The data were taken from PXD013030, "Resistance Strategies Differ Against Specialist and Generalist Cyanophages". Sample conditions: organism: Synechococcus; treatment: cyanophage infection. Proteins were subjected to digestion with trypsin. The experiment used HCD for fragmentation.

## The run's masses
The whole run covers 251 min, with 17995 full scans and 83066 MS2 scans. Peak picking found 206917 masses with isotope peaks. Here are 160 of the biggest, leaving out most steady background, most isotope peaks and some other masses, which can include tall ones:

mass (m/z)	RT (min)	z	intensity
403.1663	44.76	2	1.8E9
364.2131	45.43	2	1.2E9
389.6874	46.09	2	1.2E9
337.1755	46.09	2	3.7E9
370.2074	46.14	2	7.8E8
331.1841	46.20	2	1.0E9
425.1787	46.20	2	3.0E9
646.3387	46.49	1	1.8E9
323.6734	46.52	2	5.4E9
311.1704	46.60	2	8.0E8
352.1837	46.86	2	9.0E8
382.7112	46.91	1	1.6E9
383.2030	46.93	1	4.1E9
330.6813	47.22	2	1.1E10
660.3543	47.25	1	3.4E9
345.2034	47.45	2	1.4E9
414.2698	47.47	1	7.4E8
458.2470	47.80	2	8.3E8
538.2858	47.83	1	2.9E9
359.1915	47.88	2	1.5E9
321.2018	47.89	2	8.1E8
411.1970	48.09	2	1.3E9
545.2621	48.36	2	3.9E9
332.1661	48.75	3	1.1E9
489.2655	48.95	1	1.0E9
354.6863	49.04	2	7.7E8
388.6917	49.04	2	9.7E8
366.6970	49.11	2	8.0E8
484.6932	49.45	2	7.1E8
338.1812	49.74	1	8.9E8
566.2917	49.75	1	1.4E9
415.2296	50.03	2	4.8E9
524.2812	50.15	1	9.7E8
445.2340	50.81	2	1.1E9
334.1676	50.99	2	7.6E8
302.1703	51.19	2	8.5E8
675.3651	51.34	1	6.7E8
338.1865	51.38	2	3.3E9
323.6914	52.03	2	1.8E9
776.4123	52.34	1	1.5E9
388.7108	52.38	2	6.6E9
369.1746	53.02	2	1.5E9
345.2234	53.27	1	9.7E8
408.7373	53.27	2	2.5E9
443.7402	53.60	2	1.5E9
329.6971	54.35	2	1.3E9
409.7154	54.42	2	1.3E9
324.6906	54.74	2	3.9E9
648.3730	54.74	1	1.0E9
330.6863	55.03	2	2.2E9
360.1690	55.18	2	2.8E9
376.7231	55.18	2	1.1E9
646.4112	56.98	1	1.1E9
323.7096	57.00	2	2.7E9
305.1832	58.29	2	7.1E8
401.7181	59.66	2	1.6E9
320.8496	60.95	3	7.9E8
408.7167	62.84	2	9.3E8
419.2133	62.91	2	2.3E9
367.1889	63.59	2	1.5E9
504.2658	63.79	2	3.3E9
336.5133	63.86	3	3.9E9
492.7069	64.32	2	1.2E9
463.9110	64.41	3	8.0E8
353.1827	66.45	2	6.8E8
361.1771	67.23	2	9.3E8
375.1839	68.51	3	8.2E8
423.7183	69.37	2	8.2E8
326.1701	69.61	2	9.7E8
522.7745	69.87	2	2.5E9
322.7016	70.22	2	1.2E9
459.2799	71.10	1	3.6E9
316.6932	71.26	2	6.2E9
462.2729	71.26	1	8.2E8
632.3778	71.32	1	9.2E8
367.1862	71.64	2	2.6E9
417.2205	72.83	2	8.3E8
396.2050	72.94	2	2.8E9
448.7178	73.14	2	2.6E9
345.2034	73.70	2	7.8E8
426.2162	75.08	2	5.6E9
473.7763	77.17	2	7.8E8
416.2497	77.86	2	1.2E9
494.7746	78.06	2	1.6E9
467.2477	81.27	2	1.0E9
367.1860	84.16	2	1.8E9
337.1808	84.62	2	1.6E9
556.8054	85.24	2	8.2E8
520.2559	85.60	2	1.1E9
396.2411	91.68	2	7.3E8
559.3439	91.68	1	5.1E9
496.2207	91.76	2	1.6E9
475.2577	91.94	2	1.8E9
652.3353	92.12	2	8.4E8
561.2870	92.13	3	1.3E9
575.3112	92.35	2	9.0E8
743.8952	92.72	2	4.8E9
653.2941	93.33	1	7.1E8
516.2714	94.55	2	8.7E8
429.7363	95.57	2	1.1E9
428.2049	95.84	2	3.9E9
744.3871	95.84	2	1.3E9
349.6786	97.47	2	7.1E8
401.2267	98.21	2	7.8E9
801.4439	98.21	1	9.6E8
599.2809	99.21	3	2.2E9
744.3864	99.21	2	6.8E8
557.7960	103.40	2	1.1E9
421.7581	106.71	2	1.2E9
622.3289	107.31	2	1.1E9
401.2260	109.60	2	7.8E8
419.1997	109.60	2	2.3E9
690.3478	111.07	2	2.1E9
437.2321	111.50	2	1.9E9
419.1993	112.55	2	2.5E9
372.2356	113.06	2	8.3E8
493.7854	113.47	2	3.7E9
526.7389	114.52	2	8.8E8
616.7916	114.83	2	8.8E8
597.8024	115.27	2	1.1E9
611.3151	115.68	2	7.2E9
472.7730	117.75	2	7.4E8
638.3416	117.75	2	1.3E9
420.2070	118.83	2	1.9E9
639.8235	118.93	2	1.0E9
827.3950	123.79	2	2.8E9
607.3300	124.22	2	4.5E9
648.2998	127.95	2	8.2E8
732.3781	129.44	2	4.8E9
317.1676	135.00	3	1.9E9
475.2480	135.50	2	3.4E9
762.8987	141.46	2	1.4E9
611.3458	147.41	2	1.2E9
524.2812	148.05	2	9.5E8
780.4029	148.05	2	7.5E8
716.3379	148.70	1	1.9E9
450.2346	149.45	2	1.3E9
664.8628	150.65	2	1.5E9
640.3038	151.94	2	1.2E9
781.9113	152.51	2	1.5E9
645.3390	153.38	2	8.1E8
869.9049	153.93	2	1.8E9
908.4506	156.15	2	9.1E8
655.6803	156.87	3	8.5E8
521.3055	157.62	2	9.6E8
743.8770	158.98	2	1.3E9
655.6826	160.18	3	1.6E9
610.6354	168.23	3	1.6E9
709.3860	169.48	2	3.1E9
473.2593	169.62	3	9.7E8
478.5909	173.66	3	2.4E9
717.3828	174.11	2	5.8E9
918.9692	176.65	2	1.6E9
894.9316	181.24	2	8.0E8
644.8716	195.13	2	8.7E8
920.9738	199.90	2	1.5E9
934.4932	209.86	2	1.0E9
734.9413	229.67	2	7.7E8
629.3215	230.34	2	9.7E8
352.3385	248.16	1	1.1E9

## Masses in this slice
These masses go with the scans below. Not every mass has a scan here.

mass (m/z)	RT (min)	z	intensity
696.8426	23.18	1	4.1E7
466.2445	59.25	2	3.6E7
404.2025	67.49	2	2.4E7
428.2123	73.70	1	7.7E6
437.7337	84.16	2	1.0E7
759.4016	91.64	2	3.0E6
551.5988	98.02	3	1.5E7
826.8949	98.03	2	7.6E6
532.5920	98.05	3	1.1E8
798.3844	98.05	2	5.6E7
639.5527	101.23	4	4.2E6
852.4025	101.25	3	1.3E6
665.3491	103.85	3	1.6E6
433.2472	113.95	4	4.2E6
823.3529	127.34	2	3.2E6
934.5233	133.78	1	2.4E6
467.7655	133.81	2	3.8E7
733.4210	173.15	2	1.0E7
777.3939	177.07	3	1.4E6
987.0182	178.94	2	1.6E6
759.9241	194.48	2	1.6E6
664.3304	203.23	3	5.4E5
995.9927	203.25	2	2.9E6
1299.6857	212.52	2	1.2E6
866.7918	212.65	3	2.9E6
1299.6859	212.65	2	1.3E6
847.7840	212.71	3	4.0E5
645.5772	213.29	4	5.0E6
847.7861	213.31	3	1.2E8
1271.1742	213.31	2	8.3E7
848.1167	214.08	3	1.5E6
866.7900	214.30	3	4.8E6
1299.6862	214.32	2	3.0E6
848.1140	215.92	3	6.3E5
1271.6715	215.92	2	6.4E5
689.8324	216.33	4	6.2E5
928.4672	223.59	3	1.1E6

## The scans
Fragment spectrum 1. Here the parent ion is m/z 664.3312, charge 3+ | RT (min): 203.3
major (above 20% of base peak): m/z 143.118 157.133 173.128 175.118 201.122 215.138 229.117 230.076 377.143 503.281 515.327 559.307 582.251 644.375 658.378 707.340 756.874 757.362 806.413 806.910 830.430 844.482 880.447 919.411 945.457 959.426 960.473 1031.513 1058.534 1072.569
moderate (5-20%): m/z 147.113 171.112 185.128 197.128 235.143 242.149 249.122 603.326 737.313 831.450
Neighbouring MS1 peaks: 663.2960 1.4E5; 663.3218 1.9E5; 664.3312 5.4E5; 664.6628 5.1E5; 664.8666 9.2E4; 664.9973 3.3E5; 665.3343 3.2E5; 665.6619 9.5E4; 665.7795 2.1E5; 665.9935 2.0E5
Peptide candidates:
* LDGFDLGNSPMSVVPDTVK (probable, 90%)
Fragment ions: y5 = 559.307, y6 = 658.378, y8 = 844.482, a2 = 201.122, b2 = 229.117, y10 = 1072.569, b9 = 919.411, y1 = 147.113

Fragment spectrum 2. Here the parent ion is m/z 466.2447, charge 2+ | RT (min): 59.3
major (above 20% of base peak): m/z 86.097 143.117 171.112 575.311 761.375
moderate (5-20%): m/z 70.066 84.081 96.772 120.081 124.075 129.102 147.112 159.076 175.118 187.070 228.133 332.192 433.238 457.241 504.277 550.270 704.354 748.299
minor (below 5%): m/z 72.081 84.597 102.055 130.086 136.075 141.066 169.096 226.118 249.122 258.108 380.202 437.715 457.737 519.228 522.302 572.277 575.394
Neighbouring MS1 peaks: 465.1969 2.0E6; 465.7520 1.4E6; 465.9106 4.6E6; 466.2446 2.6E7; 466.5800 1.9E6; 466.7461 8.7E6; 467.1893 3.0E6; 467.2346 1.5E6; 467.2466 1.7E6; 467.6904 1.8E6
Peptide candidates:
* GLGEAATNAK (confident, 99%)
Fragment ions: a2 = 143.117, y8 = 761.375, y6 = 575.311, b2 = 171.112, Imm-L/I = 86.097, Imm-K-NH3 = 84.081, y5 = 504.277, precursor-H2O(2+) = 457.241, internal-GE = 187.070, b3 = 228.133, y4 = 433.238, y1-H2O = 129.102, internal-GE-CO = 159.076, y7 = 704.354, y1 = 147.112, y3 = 332.192, internal-GEA = 258.108, y1-NH3 = 130.086, Imm-E = 102.055

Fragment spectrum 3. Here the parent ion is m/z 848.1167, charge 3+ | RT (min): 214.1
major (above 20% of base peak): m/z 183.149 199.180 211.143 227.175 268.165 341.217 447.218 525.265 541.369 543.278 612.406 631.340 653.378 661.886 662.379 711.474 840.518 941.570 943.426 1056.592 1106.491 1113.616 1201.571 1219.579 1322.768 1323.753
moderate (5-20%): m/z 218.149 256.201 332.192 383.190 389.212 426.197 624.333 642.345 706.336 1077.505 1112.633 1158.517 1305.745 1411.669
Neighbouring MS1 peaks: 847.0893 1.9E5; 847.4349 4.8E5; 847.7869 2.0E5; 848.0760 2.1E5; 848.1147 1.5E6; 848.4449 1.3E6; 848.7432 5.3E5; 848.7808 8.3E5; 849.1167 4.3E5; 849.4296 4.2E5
Peptide candidates:
* SLGGEVVGEDYLPLGN(deam)TEVAPIIAK (confident, 98%)
Fragment ions: y13(2+) = 662.379, y11 = 1113.616, y13 = 1323.753, internal-II-CO = 199.180, y5 = 541.369, y6 = 612.406, y7 = 711.474, internal-LP-CO = 183.149, y8 = 840.518, b12 = 1219.579, b11 = 1106.491, internal-LP = 211.143, y9 = 941.570, y13-H2O(2+) = 653.378, y10 = 1056.592, internal-II = 227.175, b10 = 943.426, b6-H2O = 525.265, b12-H2O = 1201.571, b6 = 543.278, internal-PLG = 268.165, internal-PLGN(deam) = 383.190, b7 = 642.345, b5-H2O = 426.197, y13-H2O = 1305.745, b7-H2O = 624.333, y2 = 218.149

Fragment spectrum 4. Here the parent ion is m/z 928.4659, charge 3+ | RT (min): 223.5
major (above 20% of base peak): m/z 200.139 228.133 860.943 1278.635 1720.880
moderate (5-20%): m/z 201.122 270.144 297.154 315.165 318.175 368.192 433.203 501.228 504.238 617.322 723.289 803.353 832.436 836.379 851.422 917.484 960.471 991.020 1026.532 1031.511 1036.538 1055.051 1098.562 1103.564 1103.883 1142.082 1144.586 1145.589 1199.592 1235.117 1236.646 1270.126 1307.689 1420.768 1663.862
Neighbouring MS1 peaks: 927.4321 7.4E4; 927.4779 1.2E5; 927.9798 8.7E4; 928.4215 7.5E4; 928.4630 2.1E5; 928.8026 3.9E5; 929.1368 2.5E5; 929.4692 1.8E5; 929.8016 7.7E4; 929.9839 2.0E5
Peptide candidates: unknown

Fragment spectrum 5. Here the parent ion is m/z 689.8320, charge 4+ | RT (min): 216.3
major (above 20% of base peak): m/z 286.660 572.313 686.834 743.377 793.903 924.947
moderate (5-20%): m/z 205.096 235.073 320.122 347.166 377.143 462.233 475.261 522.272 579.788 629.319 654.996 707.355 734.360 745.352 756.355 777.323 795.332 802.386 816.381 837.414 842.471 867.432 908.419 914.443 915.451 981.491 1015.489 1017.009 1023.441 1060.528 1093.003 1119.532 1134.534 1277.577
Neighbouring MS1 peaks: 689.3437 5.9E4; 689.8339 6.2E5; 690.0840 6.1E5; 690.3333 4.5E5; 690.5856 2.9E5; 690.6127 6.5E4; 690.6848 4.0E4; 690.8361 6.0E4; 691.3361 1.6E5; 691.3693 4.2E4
Peptide candidates:
* FGDGIM(ox)SAIDFTLDVDKVEDPKGDR (likely, 70%)
* FGDGIM(ox)SAIDFTIDVDKVEDPKGDR (unlikely, 30%)
The I/L forms fit the peaks equally well.
Fragment ions, assuming the first: y5(2+) = 286.660, y5 = 572.313, y16(2+) = 924.947, y12(2+) = 686.834, y13(2+) = 743.377, y14(2+) = 793.903, y17(2+) = 981.491, y15(2+) = 867.432, y3 = 347.166, b10 = 1023.441, y4 = 475.261, y8 = 915.451, y19(2+) = 1060.528, y7 = 816.381, y11(2+) = 629.319, y20(3+) = 756.355, y19(3+) = 707.355, internal-M(ox)S = 235.073, b2 = 205.096, b3 = 320.122, b8-H2O = 777.323, y10(2+) = 579.788, b9 = 908.419, y18(2+) = 1017.009, y9(2+) = 522.272, b8 = 795.332, b4 = 377.143, b20(2+) = 1093.003

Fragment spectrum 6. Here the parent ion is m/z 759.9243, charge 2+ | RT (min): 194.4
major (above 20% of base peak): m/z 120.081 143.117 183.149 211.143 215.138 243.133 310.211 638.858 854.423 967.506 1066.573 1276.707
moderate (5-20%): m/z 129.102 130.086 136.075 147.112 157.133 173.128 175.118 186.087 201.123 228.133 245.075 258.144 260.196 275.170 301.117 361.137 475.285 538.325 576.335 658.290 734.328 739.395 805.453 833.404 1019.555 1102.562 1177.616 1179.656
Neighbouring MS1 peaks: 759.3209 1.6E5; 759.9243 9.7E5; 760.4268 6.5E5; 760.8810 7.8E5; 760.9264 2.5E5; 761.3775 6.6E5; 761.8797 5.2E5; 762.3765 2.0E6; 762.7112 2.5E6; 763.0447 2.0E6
Peptide candidates:
* LEPLVLDYTSLQK (confident, 99%)
Fragment ions: y11(2+) = 638.858, internal-PL = 211.143, y8 = 967.506, y9 = 1066.573, internal-PL-CO = 183.149, internal-PLV = 310.211, y7 = 854.423, a2 = 215.138, y11 = 1276.707, b2 = 243.133, Imm-Y = 136.075, y6 = 739.395, y1-H2O = 129.102, y1 = 147.112, y10 = 1179.656, y2-NH3 = 258.144, internal-SL-CO = 173.128, internal-SL = 201.123, y4 = 475.285, y5 = 576.335, internal-PLVLD = 538.325, y1-NH3 = 130.086, y2 = 275.170

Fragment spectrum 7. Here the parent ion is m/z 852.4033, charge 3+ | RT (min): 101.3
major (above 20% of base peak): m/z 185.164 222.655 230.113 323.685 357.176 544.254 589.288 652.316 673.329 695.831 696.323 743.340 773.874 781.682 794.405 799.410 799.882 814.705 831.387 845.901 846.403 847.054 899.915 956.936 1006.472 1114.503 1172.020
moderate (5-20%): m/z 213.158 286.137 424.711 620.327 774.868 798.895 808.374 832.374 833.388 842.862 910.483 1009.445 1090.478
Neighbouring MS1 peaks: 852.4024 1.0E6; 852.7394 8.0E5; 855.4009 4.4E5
Peptide candidates:
* LVDSEVNHDGVSPATGESDSDIRR (confident, 99%)
Fragment ions: precursor-H2O(3+) = 846.403, y22(2+) = 1172.020, y15(2+) = 773.874, y18(2+) = 956.936, y22(3+) = 781.682, y21(3+) = 743.340, y16(2+) = 831.387, a2 = 185.164, y17(2+) = 899.915, y19(2+) = 1006.472, y5(2+) = 323.685, y3(2+) = 222.655, internal-SPAT = 357.176, internal-ATG = 230.113, y23(3+) = 814.705, y12(2+) = 652.316, y21(2+) = 1114.503, y13(2+) = 695.831, b5 = 544.254, y7(2+) = 424.711, b9 = 1009.445, b2 = 213.158

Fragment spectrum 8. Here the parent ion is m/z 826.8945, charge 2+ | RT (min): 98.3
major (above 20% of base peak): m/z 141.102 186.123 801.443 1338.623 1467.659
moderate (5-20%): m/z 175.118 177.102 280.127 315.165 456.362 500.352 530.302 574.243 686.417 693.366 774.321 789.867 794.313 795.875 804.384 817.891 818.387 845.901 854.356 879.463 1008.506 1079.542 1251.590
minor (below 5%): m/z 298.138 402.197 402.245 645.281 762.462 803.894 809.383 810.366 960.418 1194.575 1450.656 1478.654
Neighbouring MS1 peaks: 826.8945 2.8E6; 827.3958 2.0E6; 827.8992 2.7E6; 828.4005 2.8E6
Peptide candidates:
* (cam)-KESGDAESVYQQVR (possible, 50%)
* K(cam)ESGDAESVYQQVR (possible, 40%)
These differ only in where the modification sits.
Fragment ions, assuming the first: y12 = 1338.623, b1 = 186.123, y13 = 1467.659, y7 = 879.463, precursor-NH3(2+) = 818.387, y9 = 1079.542, y5 = 693.366, b2 = 315.165, precursor-H2O(2+) = 817.891, y1 = 175.118, b5 = 574.243, y8 = 1008.506, y11 = 1251.590, b7 = 774.321, y4 = 530.302, b9 = 960.418, y3 = 402.245, y10 = 1194.575, b2-NH3 = 298.138, b3 = 402.197, b6 = 645.281

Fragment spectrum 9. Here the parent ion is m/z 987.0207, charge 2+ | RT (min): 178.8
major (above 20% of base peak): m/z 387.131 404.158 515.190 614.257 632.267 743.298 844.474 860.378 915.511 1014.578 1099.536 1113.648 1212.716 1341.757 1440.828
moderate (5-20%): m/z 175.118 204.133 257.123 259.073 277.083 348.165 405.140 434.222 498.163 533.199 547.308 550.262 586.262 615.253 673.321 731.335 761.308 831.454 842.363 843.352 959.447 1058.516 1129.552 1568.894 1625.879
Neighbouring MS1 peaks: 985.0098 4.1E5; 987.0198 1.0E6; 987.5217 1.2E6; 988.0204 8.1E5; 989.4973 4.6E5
Peptide candidates:
* EM(ox)QQVDVIVAPSLLTEGK (possible, 40%)
* EM(ox)QQVDVVIAPSLLTEGK (unlikely, 30%)
* other (unlikely, 30%)
The order of two neighbouring residues is in doubt.
Fragment ions, assuming the first: y8 = 844.474, y9 = 915.511, y13 = 1341.757, y10 = 1014.578, b4-H2O = 515.190, b5-H2O = 614.257, y14 = 1440.828, b5 = 632.267, b3-H2O = 387.131, internal-M(ox)QQ = 404.158, y4 = 434.222, internal-QQ = 257.123, b4 = 533.199, b8 = 959.447, b2-H2O = 259.073, y5 = 547.308, b2 = 277.083, b9 = 1058.516, b3 = 405.140, y15 = 1568.894, y2 = 204.133, b10 = 1129.552

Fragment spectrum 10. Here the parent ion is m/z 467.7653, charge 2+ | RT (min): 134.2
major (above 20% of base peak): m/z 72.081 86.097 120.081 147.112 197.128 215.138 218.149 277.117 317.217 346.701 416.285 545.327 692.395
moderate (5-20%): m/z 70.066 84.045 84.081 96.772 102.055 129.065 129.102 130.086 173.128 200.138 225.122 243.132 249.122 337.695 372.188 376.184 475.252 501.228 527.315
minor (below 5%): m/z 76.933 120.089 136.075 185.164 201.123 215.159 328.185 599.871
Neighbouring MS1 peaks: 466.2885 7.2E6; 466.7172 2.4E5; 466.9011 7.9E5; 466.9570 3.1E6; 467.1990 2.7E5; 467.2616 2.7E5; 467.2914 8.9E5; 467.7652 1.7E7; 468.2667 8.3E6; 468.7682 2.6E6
Peptide candidates:
* EIFEVVAK (confident, 99%)
Fragment ions: Imm-F = 120.081, a2 = 215.138, y6 = 692.395, y4 = 416.285, Imm-L/I = 86.097, y2 = 218.149, y5 = 545.327, internal-FE = 277.117, y3 = 317.217, Imm-V = 72.081, y1 = 147.112, y6(2+) = 346.701, internal-FEV = 376.184, y1-H2O = 129.102, internal-FE-CO = 249.122, b3-H2O = 372.188, b4-H2O = 501.228, a1 = 102.055, y1-NH3 = 130.086, Imm-E-H2O = 84.045, b2-H2O = 225.122, Imm-K-NH3 = 84.081, b2 = 243.132, y5-H2O = 527.315, y6-H2O(2+) = 337.695, y2-H2O = 200.138, internal-FEVV = 475.252, y2-NH3 = 201.123, internal-EVV = 328.185

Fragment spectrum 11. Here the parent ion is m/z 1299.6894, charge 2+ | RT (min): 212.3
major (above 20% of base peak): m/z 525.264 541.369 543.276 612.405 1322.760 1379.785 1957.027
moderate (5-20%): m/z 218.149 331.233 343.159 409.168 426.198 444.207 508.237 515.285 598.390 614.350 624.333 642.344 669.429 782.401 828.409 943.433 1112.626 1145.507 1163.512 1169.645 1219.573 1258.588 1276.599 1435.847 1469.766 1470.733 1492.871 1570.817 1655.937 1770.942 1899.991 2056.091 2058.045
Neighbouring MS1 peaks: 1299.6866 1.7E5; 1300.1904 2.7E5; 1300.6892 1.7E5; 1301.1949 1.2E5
Peptide candidates: no confident match

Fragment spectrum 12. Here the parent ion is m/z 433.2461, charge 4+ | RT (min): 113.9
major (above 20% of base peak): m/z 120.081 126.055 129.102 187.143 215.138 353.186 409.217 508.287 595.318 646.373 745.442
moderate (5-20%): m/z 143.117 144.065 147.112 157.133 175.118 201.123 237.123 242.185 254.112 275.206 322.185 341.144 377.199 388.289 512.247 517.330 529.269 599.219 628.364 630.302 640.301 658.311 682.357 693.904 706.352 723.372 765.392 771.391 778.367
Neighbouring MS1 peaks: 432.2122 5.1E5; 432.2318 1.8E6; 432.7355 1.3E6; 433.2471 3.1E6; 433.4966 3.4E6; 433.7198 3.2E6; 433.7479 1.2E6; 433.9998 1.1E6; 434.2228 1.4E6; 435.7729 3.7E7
Peptide candidates:
* TLESK(cam)QQIVEELKK (possible, 60%)
* TLE(cam)SKQQIVEELKK (unlikely, 5%)
* other (unlikely, 35%)
These differ only in where the modification sits.
Fragment ions, assuming the first: a2 = 187.143, y6 = 745.442, y5 = 646.373, y1-H2O = 129.102, b2 = 215.138, y2 = 275.206, y1 = 147.112, internal-SK(cam)QQ = 529.269, y5-H2O = 628.364, y4 = 517.330, y3 = 388.289

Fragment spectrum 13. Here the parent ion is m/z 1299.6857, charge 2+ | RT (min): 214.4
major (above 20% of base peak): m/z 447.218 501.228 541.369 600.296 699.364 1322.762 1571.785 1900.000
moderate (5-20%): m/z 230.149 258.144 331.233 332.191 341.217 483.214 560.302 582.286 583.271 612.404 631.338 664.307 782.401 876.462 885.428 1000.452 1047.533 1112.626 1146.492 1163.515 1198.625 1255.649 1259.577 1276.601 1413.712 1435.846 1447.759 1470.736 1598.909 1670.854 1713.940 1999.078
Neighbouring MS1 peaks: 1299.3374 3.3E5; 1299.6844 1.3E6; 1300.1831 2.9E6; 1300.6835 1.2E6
Peptide candidates:
* (cam)-SLGGEVVGEDYLPLGNTEVAPIIAK (unlikely, 35%)
* SLGGE(cam)VVGEDYLPLGNTEVAPIIAK (unlikely, 25%)
* other (possible, 40%)
These differ only in where the modification sits.
Fragment ions, assuming the first: y13 = 1322.762, b6 = 600.296, b5 = 501.228, y18 = 1900.000, y5 = 541.369, b7 = 699.364, y6 = 612.404, y14 = 1435.846, b11 = 1163.515, b10 = 1000.452, y19 = 1999.078, b12 = 1276.601, y11 = 1112.626, y16 = 1713.940, b2 = 258.144, b9 = 885.428, y15 = 1598.909, a2 = 230.149, b6-H2O = 582.286, y3 = 331.233, b5-H2O = 483.214

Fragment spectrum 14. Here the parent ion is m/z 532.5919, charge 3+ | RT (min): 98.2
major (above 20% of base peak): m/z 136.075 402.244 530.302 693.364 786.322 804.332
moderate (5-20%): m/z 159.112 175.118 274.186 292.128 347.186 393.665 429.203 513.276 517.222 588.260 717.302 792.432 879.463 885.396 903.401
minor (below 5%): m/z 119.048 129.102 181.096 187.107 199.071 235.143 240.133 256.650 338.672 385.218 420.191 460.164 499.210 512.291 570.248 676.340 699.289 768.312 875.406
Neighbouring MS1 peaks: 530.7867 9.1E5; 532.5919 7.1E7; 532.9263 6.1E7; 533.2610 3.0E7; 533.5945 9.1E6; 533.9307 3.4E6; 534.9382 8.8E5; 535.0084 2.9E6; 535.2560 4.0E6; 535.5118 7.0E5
Peptide candidates:
* KESGDAESVYQQVR (confident, 99%)
Fragment ions: y5 = 693.364, y4 = 530.302, Imm-Y = 136.075, b8-H2O = 786.322, b8 = 804.332, y3 = 402.244, b7 = 717.302, b9 = 903.401, b6 = 588.260, y7 = 879.463, y1 = 175.118, y6 = 792.432, y5(2+) = 347.186, y4-NH3 = 513.276, b5 = 517.222, internal-SV-CO = 159.112, y2 = 274.186, b8-H2O(2+) = 393.665, b9-H2O = 885.396, internal-YQ = 292.128, y5-NH3 = 676.340, b7-H2O = 699.289, y5-NH3(2+) = 338.672, b5-H2O = 499.210, b6-H2O = 570.248, internal-SV = 187.107, b2-H2O = 240.133, a9 = 875.406, y3-NH3 = 385.218, y4-H2O = 512.291

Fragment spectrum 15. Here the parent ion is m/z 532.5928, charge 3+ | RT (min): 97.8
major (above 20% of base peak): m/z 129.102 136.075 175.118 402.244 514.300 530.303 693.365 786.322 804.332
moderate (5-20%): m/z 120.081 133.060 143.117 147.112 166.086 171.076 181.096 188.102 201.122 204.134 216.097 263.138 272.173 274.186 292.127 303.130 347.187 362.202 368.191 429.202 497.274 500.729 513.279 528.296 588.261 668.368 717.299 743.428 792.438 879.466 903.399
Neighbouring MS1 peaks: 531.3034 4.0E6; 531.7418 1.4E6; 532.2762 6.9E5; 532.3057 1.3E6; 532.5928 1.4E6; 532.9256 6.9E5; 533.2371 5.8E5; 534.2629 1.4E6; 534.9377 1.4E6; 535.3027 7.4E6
The same precursor as scan 14 and at about the same time. The peaks in common include scan 14's y1, y2, y3, y4, y5, y5(2+), y6 and y7.
Peptide candidates:
* KESGDAESVYQQVR (confident, 99%)
Fragment ions: y5 = 693.365, Imm-Y = 136.075, y4 = 530.303, y1 = 175.118, b8-H2O = 786.322, b8 = 804.332, y3 = 402.244, b7 = 717.299, b9 = 903.399, y7 = 879.466, b6 = 588.261, internal-VY = 263.138, y5(2+) = 347.187, internal-YQ = 292.127, y4-NH3 = 513.279, y6 = 792.438, y2 = 274.186

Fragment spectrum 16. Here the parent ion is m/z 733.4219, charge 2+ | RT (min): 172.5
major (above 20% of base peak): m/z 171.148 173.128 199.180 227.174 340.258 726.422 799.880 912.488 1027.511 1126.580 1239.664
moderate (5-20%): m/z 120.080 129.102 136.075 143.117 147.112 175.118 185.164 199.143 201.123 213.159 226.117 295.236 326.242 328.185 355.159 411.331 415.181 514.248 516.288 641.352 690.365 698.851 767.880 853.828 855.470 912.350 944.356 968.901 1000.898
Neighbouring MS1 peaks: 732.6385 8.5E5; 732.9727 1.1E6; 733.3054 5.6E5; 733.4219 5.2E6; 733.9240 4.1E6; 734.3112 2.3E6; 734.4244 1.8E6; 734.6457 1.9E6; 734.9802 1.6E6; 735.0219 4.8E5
Peptide candidates:
* ILLVDGEPLGAVNR (confident, 99%)
Fragment ions: b2 = 227.174, y7 = 726.422, y10 = 1027.511, b3 = 340.258, y11 = 1126.580, a2 = 199.180, y9 = 912.488, y12 = 1239.664, internal-LV-CO = 185.164, internal-LV = 213.159, y5 = 516.288, y1 = 175.118, internal-LVD = 328.185, y8 = 855.470, internal-LLV = 326.242

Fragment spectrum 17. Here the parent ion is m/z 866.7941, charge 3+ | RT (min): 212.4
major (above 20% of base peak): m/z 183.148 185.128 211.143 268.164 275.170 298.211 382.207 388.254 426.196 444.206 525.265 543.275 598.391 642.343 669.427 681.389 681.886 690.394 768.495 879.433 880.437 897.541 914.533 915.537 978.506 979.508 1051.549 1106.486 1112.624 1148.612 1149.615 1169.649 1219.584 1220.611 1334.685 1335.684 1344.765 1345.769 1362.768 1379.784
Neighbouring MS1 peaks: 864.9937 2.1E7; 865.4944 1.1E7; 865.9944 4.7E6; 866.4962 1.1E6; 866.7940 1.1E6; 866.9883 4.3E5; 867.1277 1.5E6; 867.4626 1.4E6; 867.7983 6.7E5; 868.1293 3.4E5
Peptide candidates: no confident match

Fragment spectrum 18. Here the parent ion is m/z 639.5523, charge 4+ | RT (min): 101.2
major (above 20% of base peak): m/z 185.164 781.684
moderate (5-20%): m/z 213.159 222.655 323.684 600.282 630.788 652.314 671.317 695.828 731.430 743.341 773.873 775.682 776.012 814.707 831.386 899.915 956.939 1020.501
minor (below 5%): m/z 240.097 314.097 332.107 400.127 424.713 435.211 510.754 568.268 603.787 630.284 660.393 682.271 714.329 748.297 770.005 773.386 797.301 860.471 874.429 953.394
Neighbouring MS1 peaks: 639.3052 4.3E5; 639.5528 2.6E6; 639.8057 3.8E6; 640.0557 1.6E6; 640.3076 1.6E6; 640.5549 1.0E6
Same neutral mass as scan 7, at another charge and at about the same time. Shared peaks include that scan's y13(2+), y15(2+), y16(2+), y17(2+), y18(2+), y21(3+), y22(3+) and y23(3+).
Peptide candidates:
* LVDSEVNHDGVSPATGESDSDIRR (confident, 99%)
Fragment ions: y22(3+) = 781.684, a2 = 185.164, y23(3+) = 814.707, y21(3+) = 743.341, y15(2+) = 773.873, y16(2+) = 831.386, b2 = 213.159, y18(2+) = 956.939, y12(2+) = 652.314, y13(2+) = 695.828, y5(2+) = 323.684, y17(2+) = 899.915, y3(2+) = 222.655, y19(3+) = 671.317, y17(3+) = 600.282, internal-DSE = 332.107, internal-DSE-H2O = 314.097, y20(3+) = 714.329, y10(2+) = 568.268, y11(2+) = 603.787, y12(3+) = 435.211, y7(2+) = 424.713

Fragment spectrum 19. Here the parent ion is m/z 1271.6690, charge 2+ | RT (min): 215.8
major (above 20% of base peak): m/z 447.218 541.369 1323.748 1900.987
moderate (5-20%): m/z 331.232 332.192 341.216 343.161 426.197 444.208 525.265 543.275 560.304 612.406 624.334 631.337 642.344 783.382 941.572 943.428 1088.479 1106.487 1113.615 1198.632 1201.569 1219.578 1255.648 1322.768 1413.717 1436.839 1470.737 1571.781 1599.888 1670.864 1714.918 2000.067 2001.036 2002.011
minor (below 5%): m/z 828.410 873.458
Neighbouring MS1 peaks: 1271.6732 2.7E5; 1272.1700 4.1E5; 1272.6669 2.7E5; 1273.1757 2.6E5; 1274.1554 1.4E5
Same neutral mass as scan 3, at another charge, but 2 min later. Shared peaks include that scan's b10, b11, b12, y5, y6, y9, y11 and y13.
Peptide candidates:
* SLGGEVVGEDYLPLGN(deam)TEVAPIIAK (probable, 95%)
Fragment ions: y13 = 1323.748, y18 = 1900.987, y5 = 541.369, y6 = 612.406, b6 = 543.275, y14 = 1436.839, b6-H2O = 525.265, b12 = 1219.578, y16 = 1714.918, y19 = 2000.067, b5-H2O = 426.197, y11 = 1113.615, b11 = 1106.487, b7 = 642.344, b12-H2O = 1201.569, b7-H2O = 624.334, y15 = 1599.888, b5 = 444.208, y9 = 941.572, b10 = 943.428, y3 = 331.232, b11-H2O = 1088.479, internal-GGEV = 343.161, b9 = 828.410

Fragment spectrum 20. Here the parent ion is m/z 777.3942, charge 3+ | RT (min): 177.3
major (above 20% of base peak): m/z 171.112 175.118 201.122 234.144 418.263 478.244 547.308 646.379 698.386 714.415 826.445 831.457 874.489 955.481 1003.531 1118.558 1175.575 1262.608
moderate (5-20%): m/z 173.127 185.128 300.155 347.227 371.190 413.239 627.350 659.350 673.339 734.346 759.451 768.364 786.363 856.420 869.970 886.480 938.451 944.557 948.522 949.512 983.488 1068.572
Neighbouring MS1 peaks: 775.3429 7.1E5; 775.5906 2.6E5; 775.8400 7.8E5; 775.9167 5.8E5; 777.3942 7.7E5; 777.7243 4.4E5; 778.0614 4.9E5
Peptide candidates:
* VAEAK(cam)AAGAELSGDEDLVEAISK (likely, 70%)
* other (unlikely, 30%)
Fragment ions: b10 = 955.481, y12 = 1262.608, y11 = 1175.575, y2 = 234.144, y5 = 547.308, b2 = 171.112, y6 = 646.379, y8 = 874.489, b10(2+) = 478.244, b9 = 826.445, y4-NH3(2+) = 201.122, y9 = 1003.531, b7 = 698.386, y4 = 418.263, y10 = 1118.558, b3 = 300.155, internal-AI = 185.128, b16(2+) = 786.363, y3 = 347.227, b11 = 1068.572, b4 = 371.190, y7 = 759.451, internal-LVEA = 413.239, b6 = 627.350, b10-NH3 = 938.451

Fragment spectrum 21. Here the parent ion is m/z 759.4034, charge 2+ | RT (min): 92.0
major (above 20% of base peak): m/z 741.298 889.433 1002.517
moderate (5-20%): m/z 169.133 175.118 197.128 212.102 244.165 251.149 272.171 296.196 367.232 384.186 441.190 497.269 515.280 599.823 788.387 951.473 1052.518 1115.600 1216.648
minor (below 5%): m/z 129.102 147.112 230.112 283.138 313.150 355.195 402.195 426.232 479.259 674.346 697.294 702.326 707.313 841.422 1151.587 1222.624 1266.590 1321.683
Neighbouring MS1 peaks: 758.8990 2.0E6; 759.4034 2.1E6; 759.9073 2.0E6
Peptide candidates:
* PVVAVTGSSGAGTSTVK (probable, 85%)
* other (unlikely, 15%)
Fragment ions: y12 = 1052.518, b4 = 367.232, b2 = 197.128, y11 = 951.473, a2 = 169.133, b3 = 296.196, y13 = 1151.587, y1-H2O = 129.102, y14 = 1222.624, y1 = 147.112, y15 = 1321.683

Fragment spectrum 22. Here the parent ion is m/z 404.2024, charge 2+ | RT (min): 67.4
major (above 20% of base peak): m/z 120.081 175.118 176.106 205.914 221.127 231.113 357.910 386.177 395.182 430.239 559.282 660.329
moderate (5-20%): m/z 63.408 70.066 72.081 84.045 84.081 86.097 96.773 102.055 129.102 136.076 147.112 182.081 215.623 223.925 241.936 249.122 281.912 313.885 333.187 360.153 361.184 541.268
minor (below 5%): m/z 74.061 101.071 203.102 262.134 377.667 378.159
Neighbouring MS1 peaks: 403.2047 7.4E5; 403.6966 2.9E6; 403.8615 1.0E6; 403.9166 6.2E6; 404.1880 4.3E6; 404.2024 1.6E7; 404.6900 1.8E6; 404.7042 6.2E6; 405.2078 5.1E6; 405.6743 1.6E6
Peptide candidates:
* FTEPGTR (confident, 99%)
Fragment ions: y4 = 430.239, Imm-F = 120.081, b2-H2O = 231.113, a2 = 221.127, y1 = 175.118, y5 = 559.282, y6 = 660.329, b2 = 249.122, y4(2+) = 215.623, Imm-P = 70.066, b3-H2O = 360.153, Imm-E = 102.055, y3 = 333.187, y5-H2O = 541.268, Imm-E-H2O = 84.045, Imm-T = 74.061

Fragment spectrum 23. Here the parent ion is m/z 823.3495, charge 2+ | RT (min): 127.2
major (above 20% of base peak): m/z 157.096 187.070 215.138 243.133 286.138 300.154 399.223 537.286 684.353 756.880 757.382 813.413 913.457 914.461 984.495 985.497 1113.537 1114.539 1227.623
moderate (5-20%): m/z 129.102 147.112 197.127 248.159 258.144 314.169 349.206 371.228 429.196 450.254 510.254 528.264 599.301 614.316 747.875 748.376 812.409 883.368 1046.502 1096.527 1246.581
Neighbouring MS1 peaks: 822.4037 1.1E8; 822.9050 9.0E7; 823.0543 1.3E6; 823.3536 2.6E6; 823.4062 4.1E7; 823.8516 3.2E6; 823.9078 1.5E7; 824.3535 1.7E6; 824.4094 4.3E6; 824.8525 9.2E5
Peptide candidates:
* EISSC(cam)SVC(cam)SDFQAR (possible, 60%)
* other (possible, 40%)
Fragment ions: b2 = 243.133, a2 = 215.138, y7 = 883.368

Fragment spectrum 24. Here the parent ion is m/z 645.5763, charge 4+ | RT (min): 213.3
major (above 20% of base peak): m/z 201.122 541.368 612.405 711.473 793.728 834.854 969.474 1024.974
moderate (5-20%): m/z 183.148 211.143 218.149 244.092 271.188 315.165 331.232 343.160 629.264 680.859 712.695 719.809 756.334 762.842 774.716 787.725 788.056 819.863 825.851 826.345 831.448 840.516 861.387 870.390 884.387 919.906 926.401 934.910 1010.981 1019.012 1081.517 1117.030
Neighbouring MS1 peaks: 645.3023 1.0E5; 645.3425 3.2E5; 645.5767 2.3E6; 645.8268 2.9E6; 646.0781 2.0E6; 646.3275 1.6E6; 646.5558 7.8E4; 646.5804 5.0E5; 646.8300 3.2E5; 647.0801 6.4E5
Peptide candidates:
* SLGGEVVGEDYLPLGNTEVAPIIAK + a calcium ion in place of two protons (+37.947 Da) (site open) (possible, 40%)
* other (possible, 60%)
Fragment ions: y7 = 711.473, y5 = 541.368, b2 = 201.122, y18(2+) = 969.474, y6 = 612.405, y2 = 218.149, y19(2+) = 1019.012, internal-GGE = 244.092, internal-GGEV = 343.160, y3 = 331.232, y8 = 840.516, y5(2+) = 271.188, b4 = 315.165

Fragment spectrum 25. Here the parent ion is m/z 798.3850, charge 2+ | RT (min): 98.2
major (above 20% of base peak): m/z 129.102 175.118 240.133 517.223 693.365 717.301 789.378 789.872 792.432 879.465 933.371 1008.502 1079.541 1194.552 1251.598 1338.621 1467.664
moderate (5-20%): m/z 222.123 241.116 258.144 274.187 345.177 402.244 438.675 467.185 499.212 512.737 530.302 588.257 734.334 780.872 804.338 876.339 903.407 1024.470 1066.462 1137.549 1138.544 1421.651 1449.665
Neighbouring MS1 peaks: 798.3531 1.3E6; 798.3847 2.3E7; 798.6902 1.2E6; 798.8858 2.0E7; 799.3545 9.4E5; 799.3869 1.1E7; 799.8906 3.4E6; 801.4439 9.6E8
The same neutral mass as scan 15, in a different charge state and at about the same time. Recurring here: scan 15's b9, y1, y2, y3, y4, y5, y6 and y7.
Peptide candidates:
* KESGDAESVYQQVR (confident, 99%)
Fragment ions: y12 = 1338.621, precursor-NH3(2+) = 789.872, y9 = 1079.541, y7 = 879.465, precursor-H2O(2+) = 789.378, b2-H2O = 240.133, y13 = 1467.664, y5 = 693.365, b5 = 517.223, y8 = 1008.502, y11 = 1251.598, y1 = 175.118, b7 = 717.301, y6 = 792.432, y4 = 530.302, b9 = 903.407, b2 = 258.144, b6 = 588.257, y3 = 402.244, b3 = 345.177, b13 = 1421.651, y2 = 274.187, y13(2+) = 734.334, b5-H2O = 499.212, b10 = 1066.462, b2-NH3 = 241.116, y13-H2O = 1449.665, b8 = 804.338

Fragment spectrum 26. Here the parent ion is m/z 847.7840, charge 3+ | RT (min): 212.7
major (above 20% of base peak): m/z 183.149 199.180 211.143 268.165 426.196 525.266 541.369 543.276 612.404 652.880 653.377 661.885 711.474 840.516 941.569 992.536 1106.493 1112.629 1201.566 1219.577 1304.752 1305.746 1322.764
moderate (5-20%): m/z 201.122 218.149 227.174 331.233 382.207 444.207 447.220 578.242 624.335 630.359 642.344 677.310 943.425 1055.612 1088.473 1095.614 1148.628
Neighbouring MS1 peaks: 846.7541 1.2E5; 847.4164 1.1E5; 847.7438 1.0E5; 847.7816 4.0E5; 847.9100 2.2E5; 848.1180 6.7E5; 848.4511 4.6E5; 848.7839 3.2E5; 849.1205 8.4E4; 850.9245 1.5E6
Compared with scan 19, this peptide measures about 0.99 Da lighter. The peaks in common include that scan's b7, b10, b11, b12, y3, y5, y6 and y9. Moved by the same mass: that scan's y11 to 1112.629, y13 to 1322.764.
Peptide candidates:
* SLGGEVVGEDYLPLGNTEVAPIIAK (confident, 99%)
Fragment ions: y13(2+) = 661.885, y13 = 1322.764, y7 = 711.474, y5 = 541.369, y11 = 1112.629, y6 = 612.404, y8 = 840.516, y13-NH3(2+) = 653.377, b12 = 1219.577, b11 = 1106.493, y13-NH3 = 1305.746, internal-LP-CO = 183.149, internal-LP = 211.143, internal-II-CO = 199.180, y13-H2O = 1304.752, y9 = 941.569, b6 = 543.276, b6-H2O = 525.266, y13-H2O(2+) = 652.880, internal-PLG = 268.165, b12-H2O = 1201.566, b5-H2O = 426.196, b10 = 943.425, y10 = 1055.612, internal-PLGN = 382.207, b7 = 642.344, b7-H2O = 624.335, y2 = 218.149, b5 = 444.207, b2 = 201.122, y3 = 331.233, internal-II = 227.174

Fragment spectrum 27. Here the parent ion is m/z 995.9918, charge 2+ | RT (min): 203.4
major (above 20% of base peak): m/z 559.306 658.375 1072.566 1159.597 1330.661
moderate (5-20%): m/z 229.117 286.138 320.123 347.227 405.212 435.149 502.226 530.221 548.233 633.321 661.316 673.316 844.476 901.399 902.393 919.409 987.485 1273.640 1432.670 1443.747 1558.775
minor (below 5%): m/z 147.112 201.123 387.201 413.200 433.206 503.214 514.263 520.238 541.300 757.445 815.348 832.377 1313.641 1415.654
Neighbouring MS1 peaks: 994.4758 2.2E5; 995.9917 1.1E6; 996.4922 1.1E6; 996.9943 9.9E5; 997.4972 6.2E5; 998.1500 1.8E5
The same neutral mass as scan 1, in a different charge state and at about the same time. Shared peaks include scan 1's b2, b9, y1, y5, y6, y8 and y10.
Peptide candidates:
* LDGFDLGNSPMSVVPDTVK (confident, 99%)
Fragment ions: y5 = 559.306, y10 = 1072.566, y13 = 1330.661, y6 = 658.375, y11 = 1159.597, b5 = 548.233, y12 = 1273.640, internal-DGFD = 435.149, y14 = 1443.747, b9 = 919.409, internal-DGF = 320.123, b3 = 286.138, y8 = 844.476, a4 = 405.212, b5-H2O = 530.221, y15 = 1558.775, y3 = 347.227, b2 = 229.117, b9-NH3 = 902.393, b6 = 661.316, b9-H2O = 901.399, a6 = 633.321, b14 = 1432.670, y7 = 757.445, y13-NH3 = 1313.641, b4 = 433.206, y5-H2O = 541.300, b8 = 832.377, internal-PMSVV = 514.263, y1 = 147.112, a2 = 201.123, internal-VPDT = 413.200, b8-NH3 = 815.348, a5 = 520.238, b14-NH3 = 1415.654

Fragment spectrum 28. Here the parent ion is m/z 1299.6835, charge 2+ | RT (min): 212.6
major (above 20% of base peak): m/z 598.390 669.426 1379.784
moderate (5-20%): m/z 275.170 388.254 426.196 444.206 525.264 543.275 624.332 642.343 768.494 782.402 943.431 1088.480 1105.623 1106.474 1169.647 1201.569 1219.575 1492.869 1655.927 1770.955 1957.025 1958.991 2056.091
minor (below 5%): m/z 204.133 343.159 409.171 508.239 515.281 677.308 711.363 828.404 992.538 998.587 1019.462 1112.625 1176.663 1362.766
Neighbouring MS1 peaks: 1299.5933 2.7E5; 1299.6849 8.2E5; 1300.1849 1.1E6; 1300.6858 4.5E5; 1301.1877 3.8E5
Peptide candidates: no reliable match

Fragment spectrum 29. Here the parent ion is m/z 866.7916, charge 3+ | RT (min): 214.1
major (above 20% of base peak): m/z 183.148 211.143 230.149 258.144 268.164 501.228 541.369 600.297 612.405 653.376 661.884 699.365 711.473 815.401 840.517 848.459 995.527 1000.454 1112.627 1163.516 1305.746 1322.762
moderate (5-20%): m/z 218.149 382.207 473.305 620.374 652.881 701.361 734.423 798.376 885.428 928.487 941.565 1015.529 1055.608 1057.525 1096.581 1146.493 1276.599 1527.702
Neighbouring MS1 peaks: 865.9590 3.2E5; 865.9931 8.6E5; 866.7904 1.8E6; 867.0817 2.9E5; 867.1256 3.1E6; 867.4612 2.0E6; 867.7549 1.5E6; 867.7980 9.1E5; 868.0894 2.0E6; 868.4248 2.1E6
Against scan 26, the neutral mass is about 57.02 Da heavier. Shared peaks include scan 26's y6, y7, y8, y9, y10, y11, y13 and y13(2+). Moved by the same mass: scan 26's b2 to 258.144, b5 to 501.228, b6 to 600.297, b7 to 699.365, b10 to 1000.454.
Peptide candidates:
* (cam)-SLGGEVVGEDYLPLGNTEVAPIIAK (possible, 55%)
* SLGGE(cam)VVGEDYLPLGNTEVAPIIAK (unlikely, 10%)
* other (unlikely, 35%)
These differ only in where the modification sits.
Fragment ions, assuming the first: y13(2+) = 661.884, y13 = 1322.762, b6 = 600.297, b7 = 699.365, b10 = 1000.454, y11 = 1112.627, b5 = 501.228, y16-H2O(2+) = 848.459, y5 = 541.369, b11 = 1163.516, a2 = 230.149, internal-LP-CO = 183.148, y7 = 711.473, y6 = 612.405, y8 = 840.517, y13-NH3(2+) = 653.376, internal-LP = 211.143, y13-NH3 = 1305.746, b2 = 258.144, internal-PLG = 268.164, y9 = 941.565, y10 = 1055.608, b12 = 1276.599, y13-H2O(2+) = 652.881, internal-PLGN = 382.207, b9 = 885.428, y2 = 218.149

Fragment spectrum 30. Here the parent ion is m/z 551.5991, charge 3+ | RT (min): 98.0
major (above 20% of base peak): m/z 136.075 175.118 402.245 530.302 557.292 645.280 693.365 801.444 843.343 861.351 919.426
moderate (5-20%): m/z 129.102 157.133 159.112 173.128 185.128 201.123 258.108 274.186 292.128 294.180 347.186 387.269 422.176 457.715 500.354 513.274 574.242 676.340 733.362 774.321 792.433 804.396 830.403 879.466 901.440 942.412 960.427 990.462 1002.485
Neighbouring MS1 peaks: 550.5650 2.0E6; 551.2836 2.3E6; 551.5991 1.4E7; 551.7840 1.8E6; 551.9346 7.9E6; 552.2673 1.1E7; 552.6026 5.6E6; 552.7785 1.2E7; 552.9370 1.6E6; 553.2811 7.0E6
Peptide candidates:
* KE(cam)SGDAESVYQQVR (unlikely, 25%)
* KESGD(cam)AESVYQQVR (unlikely, 20%)
* K(cam)ESGDAESVYQQVR (unlikely, 10%)
* (cam)-KESGDAESVYQQVR (unlikely, 5%)
* other (possible, 40%)
These differ only in where the modification sits.
Fragment ions, assuming the first: y5 = 693.365, y4 = 530.302, Imm-Y = 136.075, b8-H2O = 843.343, y1 = 175.118, y3 = 402.245, b8 = 861.351, b6 = 645.280, y7 = 879.466, b7 = 774.321, b5 = 574.242, y5(2+) = 347.186, y6 = 792.433, y2 = 274.186, b9 = 960.427, y5-NH3 = 676.340, y4-NH3 = 513.274, internal-YQ = 292.128, b9-H2O = 942.412, b8-H2O(2+) = 422.176

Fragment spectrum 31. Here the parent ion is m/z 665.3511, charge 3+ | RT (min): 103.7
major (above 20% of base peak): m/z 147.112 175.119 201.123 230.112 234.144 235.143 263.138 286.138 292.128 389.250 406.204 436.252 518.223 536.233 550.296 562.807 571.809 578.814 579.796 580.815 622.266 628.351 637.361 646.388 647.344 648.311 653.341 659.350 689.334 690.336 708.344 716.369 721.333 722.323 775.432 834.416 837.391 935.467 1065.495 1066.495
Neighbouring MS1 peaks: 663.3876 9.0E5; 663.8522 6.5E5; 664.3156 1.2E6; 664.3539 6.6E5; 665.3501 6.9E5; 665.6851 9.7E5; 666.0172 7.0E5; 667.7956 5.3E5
Peptide candidates:
* RITISK(cam)DSTTIVASDDSK (unlikely, 30%)
* RITISKD(cam)STTIVASDDSK (unlikely, 5%)
* other (likely, 65%)
These differ only in where the modification sits.
Fragment ions, assuming the first: y7 = 721.333, b10-H2O(2+) = 571.809, y6 = 622.266, y2 = 234.144, b7(2+) = 436.252, y8 = 834.416, precursor-H2O(3+) = 659.350, y9 = 935.467, b10(2+) = 580.815, b11-H2O(2+) = 628.351, b11(2+) = 637.361, y1 = 147.112

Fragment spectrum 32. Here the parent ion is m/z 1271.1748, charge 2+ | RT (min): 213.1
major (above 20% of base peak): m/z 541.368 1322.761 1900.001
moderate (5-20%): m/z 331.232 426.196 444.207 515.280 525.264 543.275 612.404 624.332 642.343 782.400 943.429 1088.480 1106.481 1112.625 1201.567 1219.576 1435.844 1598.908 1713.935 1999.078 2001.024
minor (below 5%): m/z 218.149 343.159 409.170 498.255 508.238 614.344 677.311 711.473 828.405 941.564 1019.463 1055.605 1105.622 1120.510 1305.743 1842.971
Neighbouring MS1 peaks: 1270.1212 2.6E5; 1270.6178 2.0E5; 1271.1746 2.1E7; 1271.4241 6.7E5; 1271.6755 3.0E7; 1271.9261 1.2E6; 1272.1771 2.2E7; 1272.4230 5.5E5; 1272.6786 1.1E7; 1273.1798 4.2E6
The same neutral mass as scan 26, in a different charge state and at about the same time. Shared peaks include scan 26's y3, y5, y6, y7, y9, y10, y11 and y13.
Peptide candidates:
* SLGGEVVGEDYLPLGNTEVAPIIAK (confident, 99%)
Fragment ions: y13 = 1322.761, y5 = 541.368, y18 = 1900.001, y6 = 612.404, y14 = 1435.844, b6-H2O = 525.264, b12 = 1219.576, b6 = 543.275, y11 = 1112.625, y16 = 1713.935, b7 = 642.343, b5-H2O = 426.196, y19 = 1999.078, b7-H2O = 624.332, y15 = 1598.908, b12-H2O = 1201.567, b5 = 444.207, y3 = 331.232, b11-H2O = 1088.480, b10 = 943.429, a6 = 515.280, y7 = 711.473, b9 = 828.405, y17 = 1842.971, y2 = 218.149, y9 = 941.564, internal-GGEV = 343.159, y13-NH3 = 1305.743, a7 = 614.344, y10 = 1055.605

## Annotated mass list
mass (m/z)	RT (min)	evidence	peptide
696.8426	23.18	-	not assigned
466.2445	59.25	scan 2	GLGEAATNAK
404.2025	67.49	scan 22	FTEPGTR
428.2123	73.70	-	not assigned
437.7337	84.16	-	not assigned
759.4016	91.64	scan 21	PVVAVTGSSGAGTSTVK
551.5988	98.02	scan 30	KE(cam)SGDAESVYQQVR (only a guess)
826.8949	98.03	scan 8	(cam)-KESGDAESVYQQVR (site uncertain)
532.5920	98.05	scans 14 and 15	KESGDAESVYQQVR
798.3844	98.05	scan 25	KESGDAESVYQQVR
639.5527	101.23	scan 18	LVDSEVNHDGVSPATGESDSDIRR
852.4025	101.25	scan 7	LVDSEVNHDGVSPATGESDSDIRR
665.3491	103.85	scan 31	RITISK(cam)DSTTIVASDDSK (only a guess)
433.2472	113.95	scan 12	TLESK(cam)QQIVEELKK (uncertain)
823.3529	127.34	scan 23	EISSC(cam)SVC(cam)SDFQAR (uncertain)
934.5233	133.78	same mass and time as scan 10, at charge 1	EIFEVVAK
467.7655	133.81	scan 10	EIFEVVAK
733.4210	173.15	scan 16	ILLVDGEPLGAVNR
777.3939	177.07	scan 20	VAEAK(cam)AAGAELSGDEDLVEAISK (uncertain)
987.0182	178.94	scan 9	EM(ox)QQVDVIVAPSLLTEGK (only a guess)
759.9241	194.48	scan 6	LEPLVLDYTSLQK
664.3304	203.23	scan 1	LDGFDLGNSPMSVVPDTVK
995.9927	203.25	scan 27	LDGFDLGNSPMSVVPDTVK
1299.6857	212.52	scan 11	not assigned
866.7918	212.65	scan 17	not assigned
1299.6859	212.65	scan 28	not assigned
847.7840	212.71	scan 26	SLGGEVVGEDYLPLGNTEVAPIIAK
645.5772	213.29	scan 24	SLGGEVVGEDYLPLGNTEVAPIIAK with a calcium ion in place of two protons (+37.947 Da) (unlocalised) (only a guess)
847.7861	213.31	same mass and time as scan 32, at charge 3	SLGGEVVGEDYLPLGNTEVAPIIAK
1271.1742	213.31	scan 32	SLGGEVVGEDYLPLGNTEVAPIIAK
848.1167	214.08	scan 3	SLGGEVVGEDYLPLGN(deam)TEVAPIIAK
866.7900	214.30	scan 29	(cam)-SLGGEVVGEDYLPLGNTEVAPIIAK (uncertain)
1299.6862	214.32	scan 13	(cam)-SLGGEVVGEDYLPLGNTEVAPIIAK (only a guess)
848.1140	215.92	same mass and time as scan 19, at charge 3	SLGGEVVGEDYLPLGN(deam)TEVAPIIAK
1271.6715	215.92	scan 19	SLGGEVVGEDYLPLGN(deam)TEVAPIIAK
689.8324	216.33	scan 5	FGDGIM(ox)SAIDFTLDVDKVEDPKGDR (I or L uncertain)
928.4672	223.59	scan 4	not assigned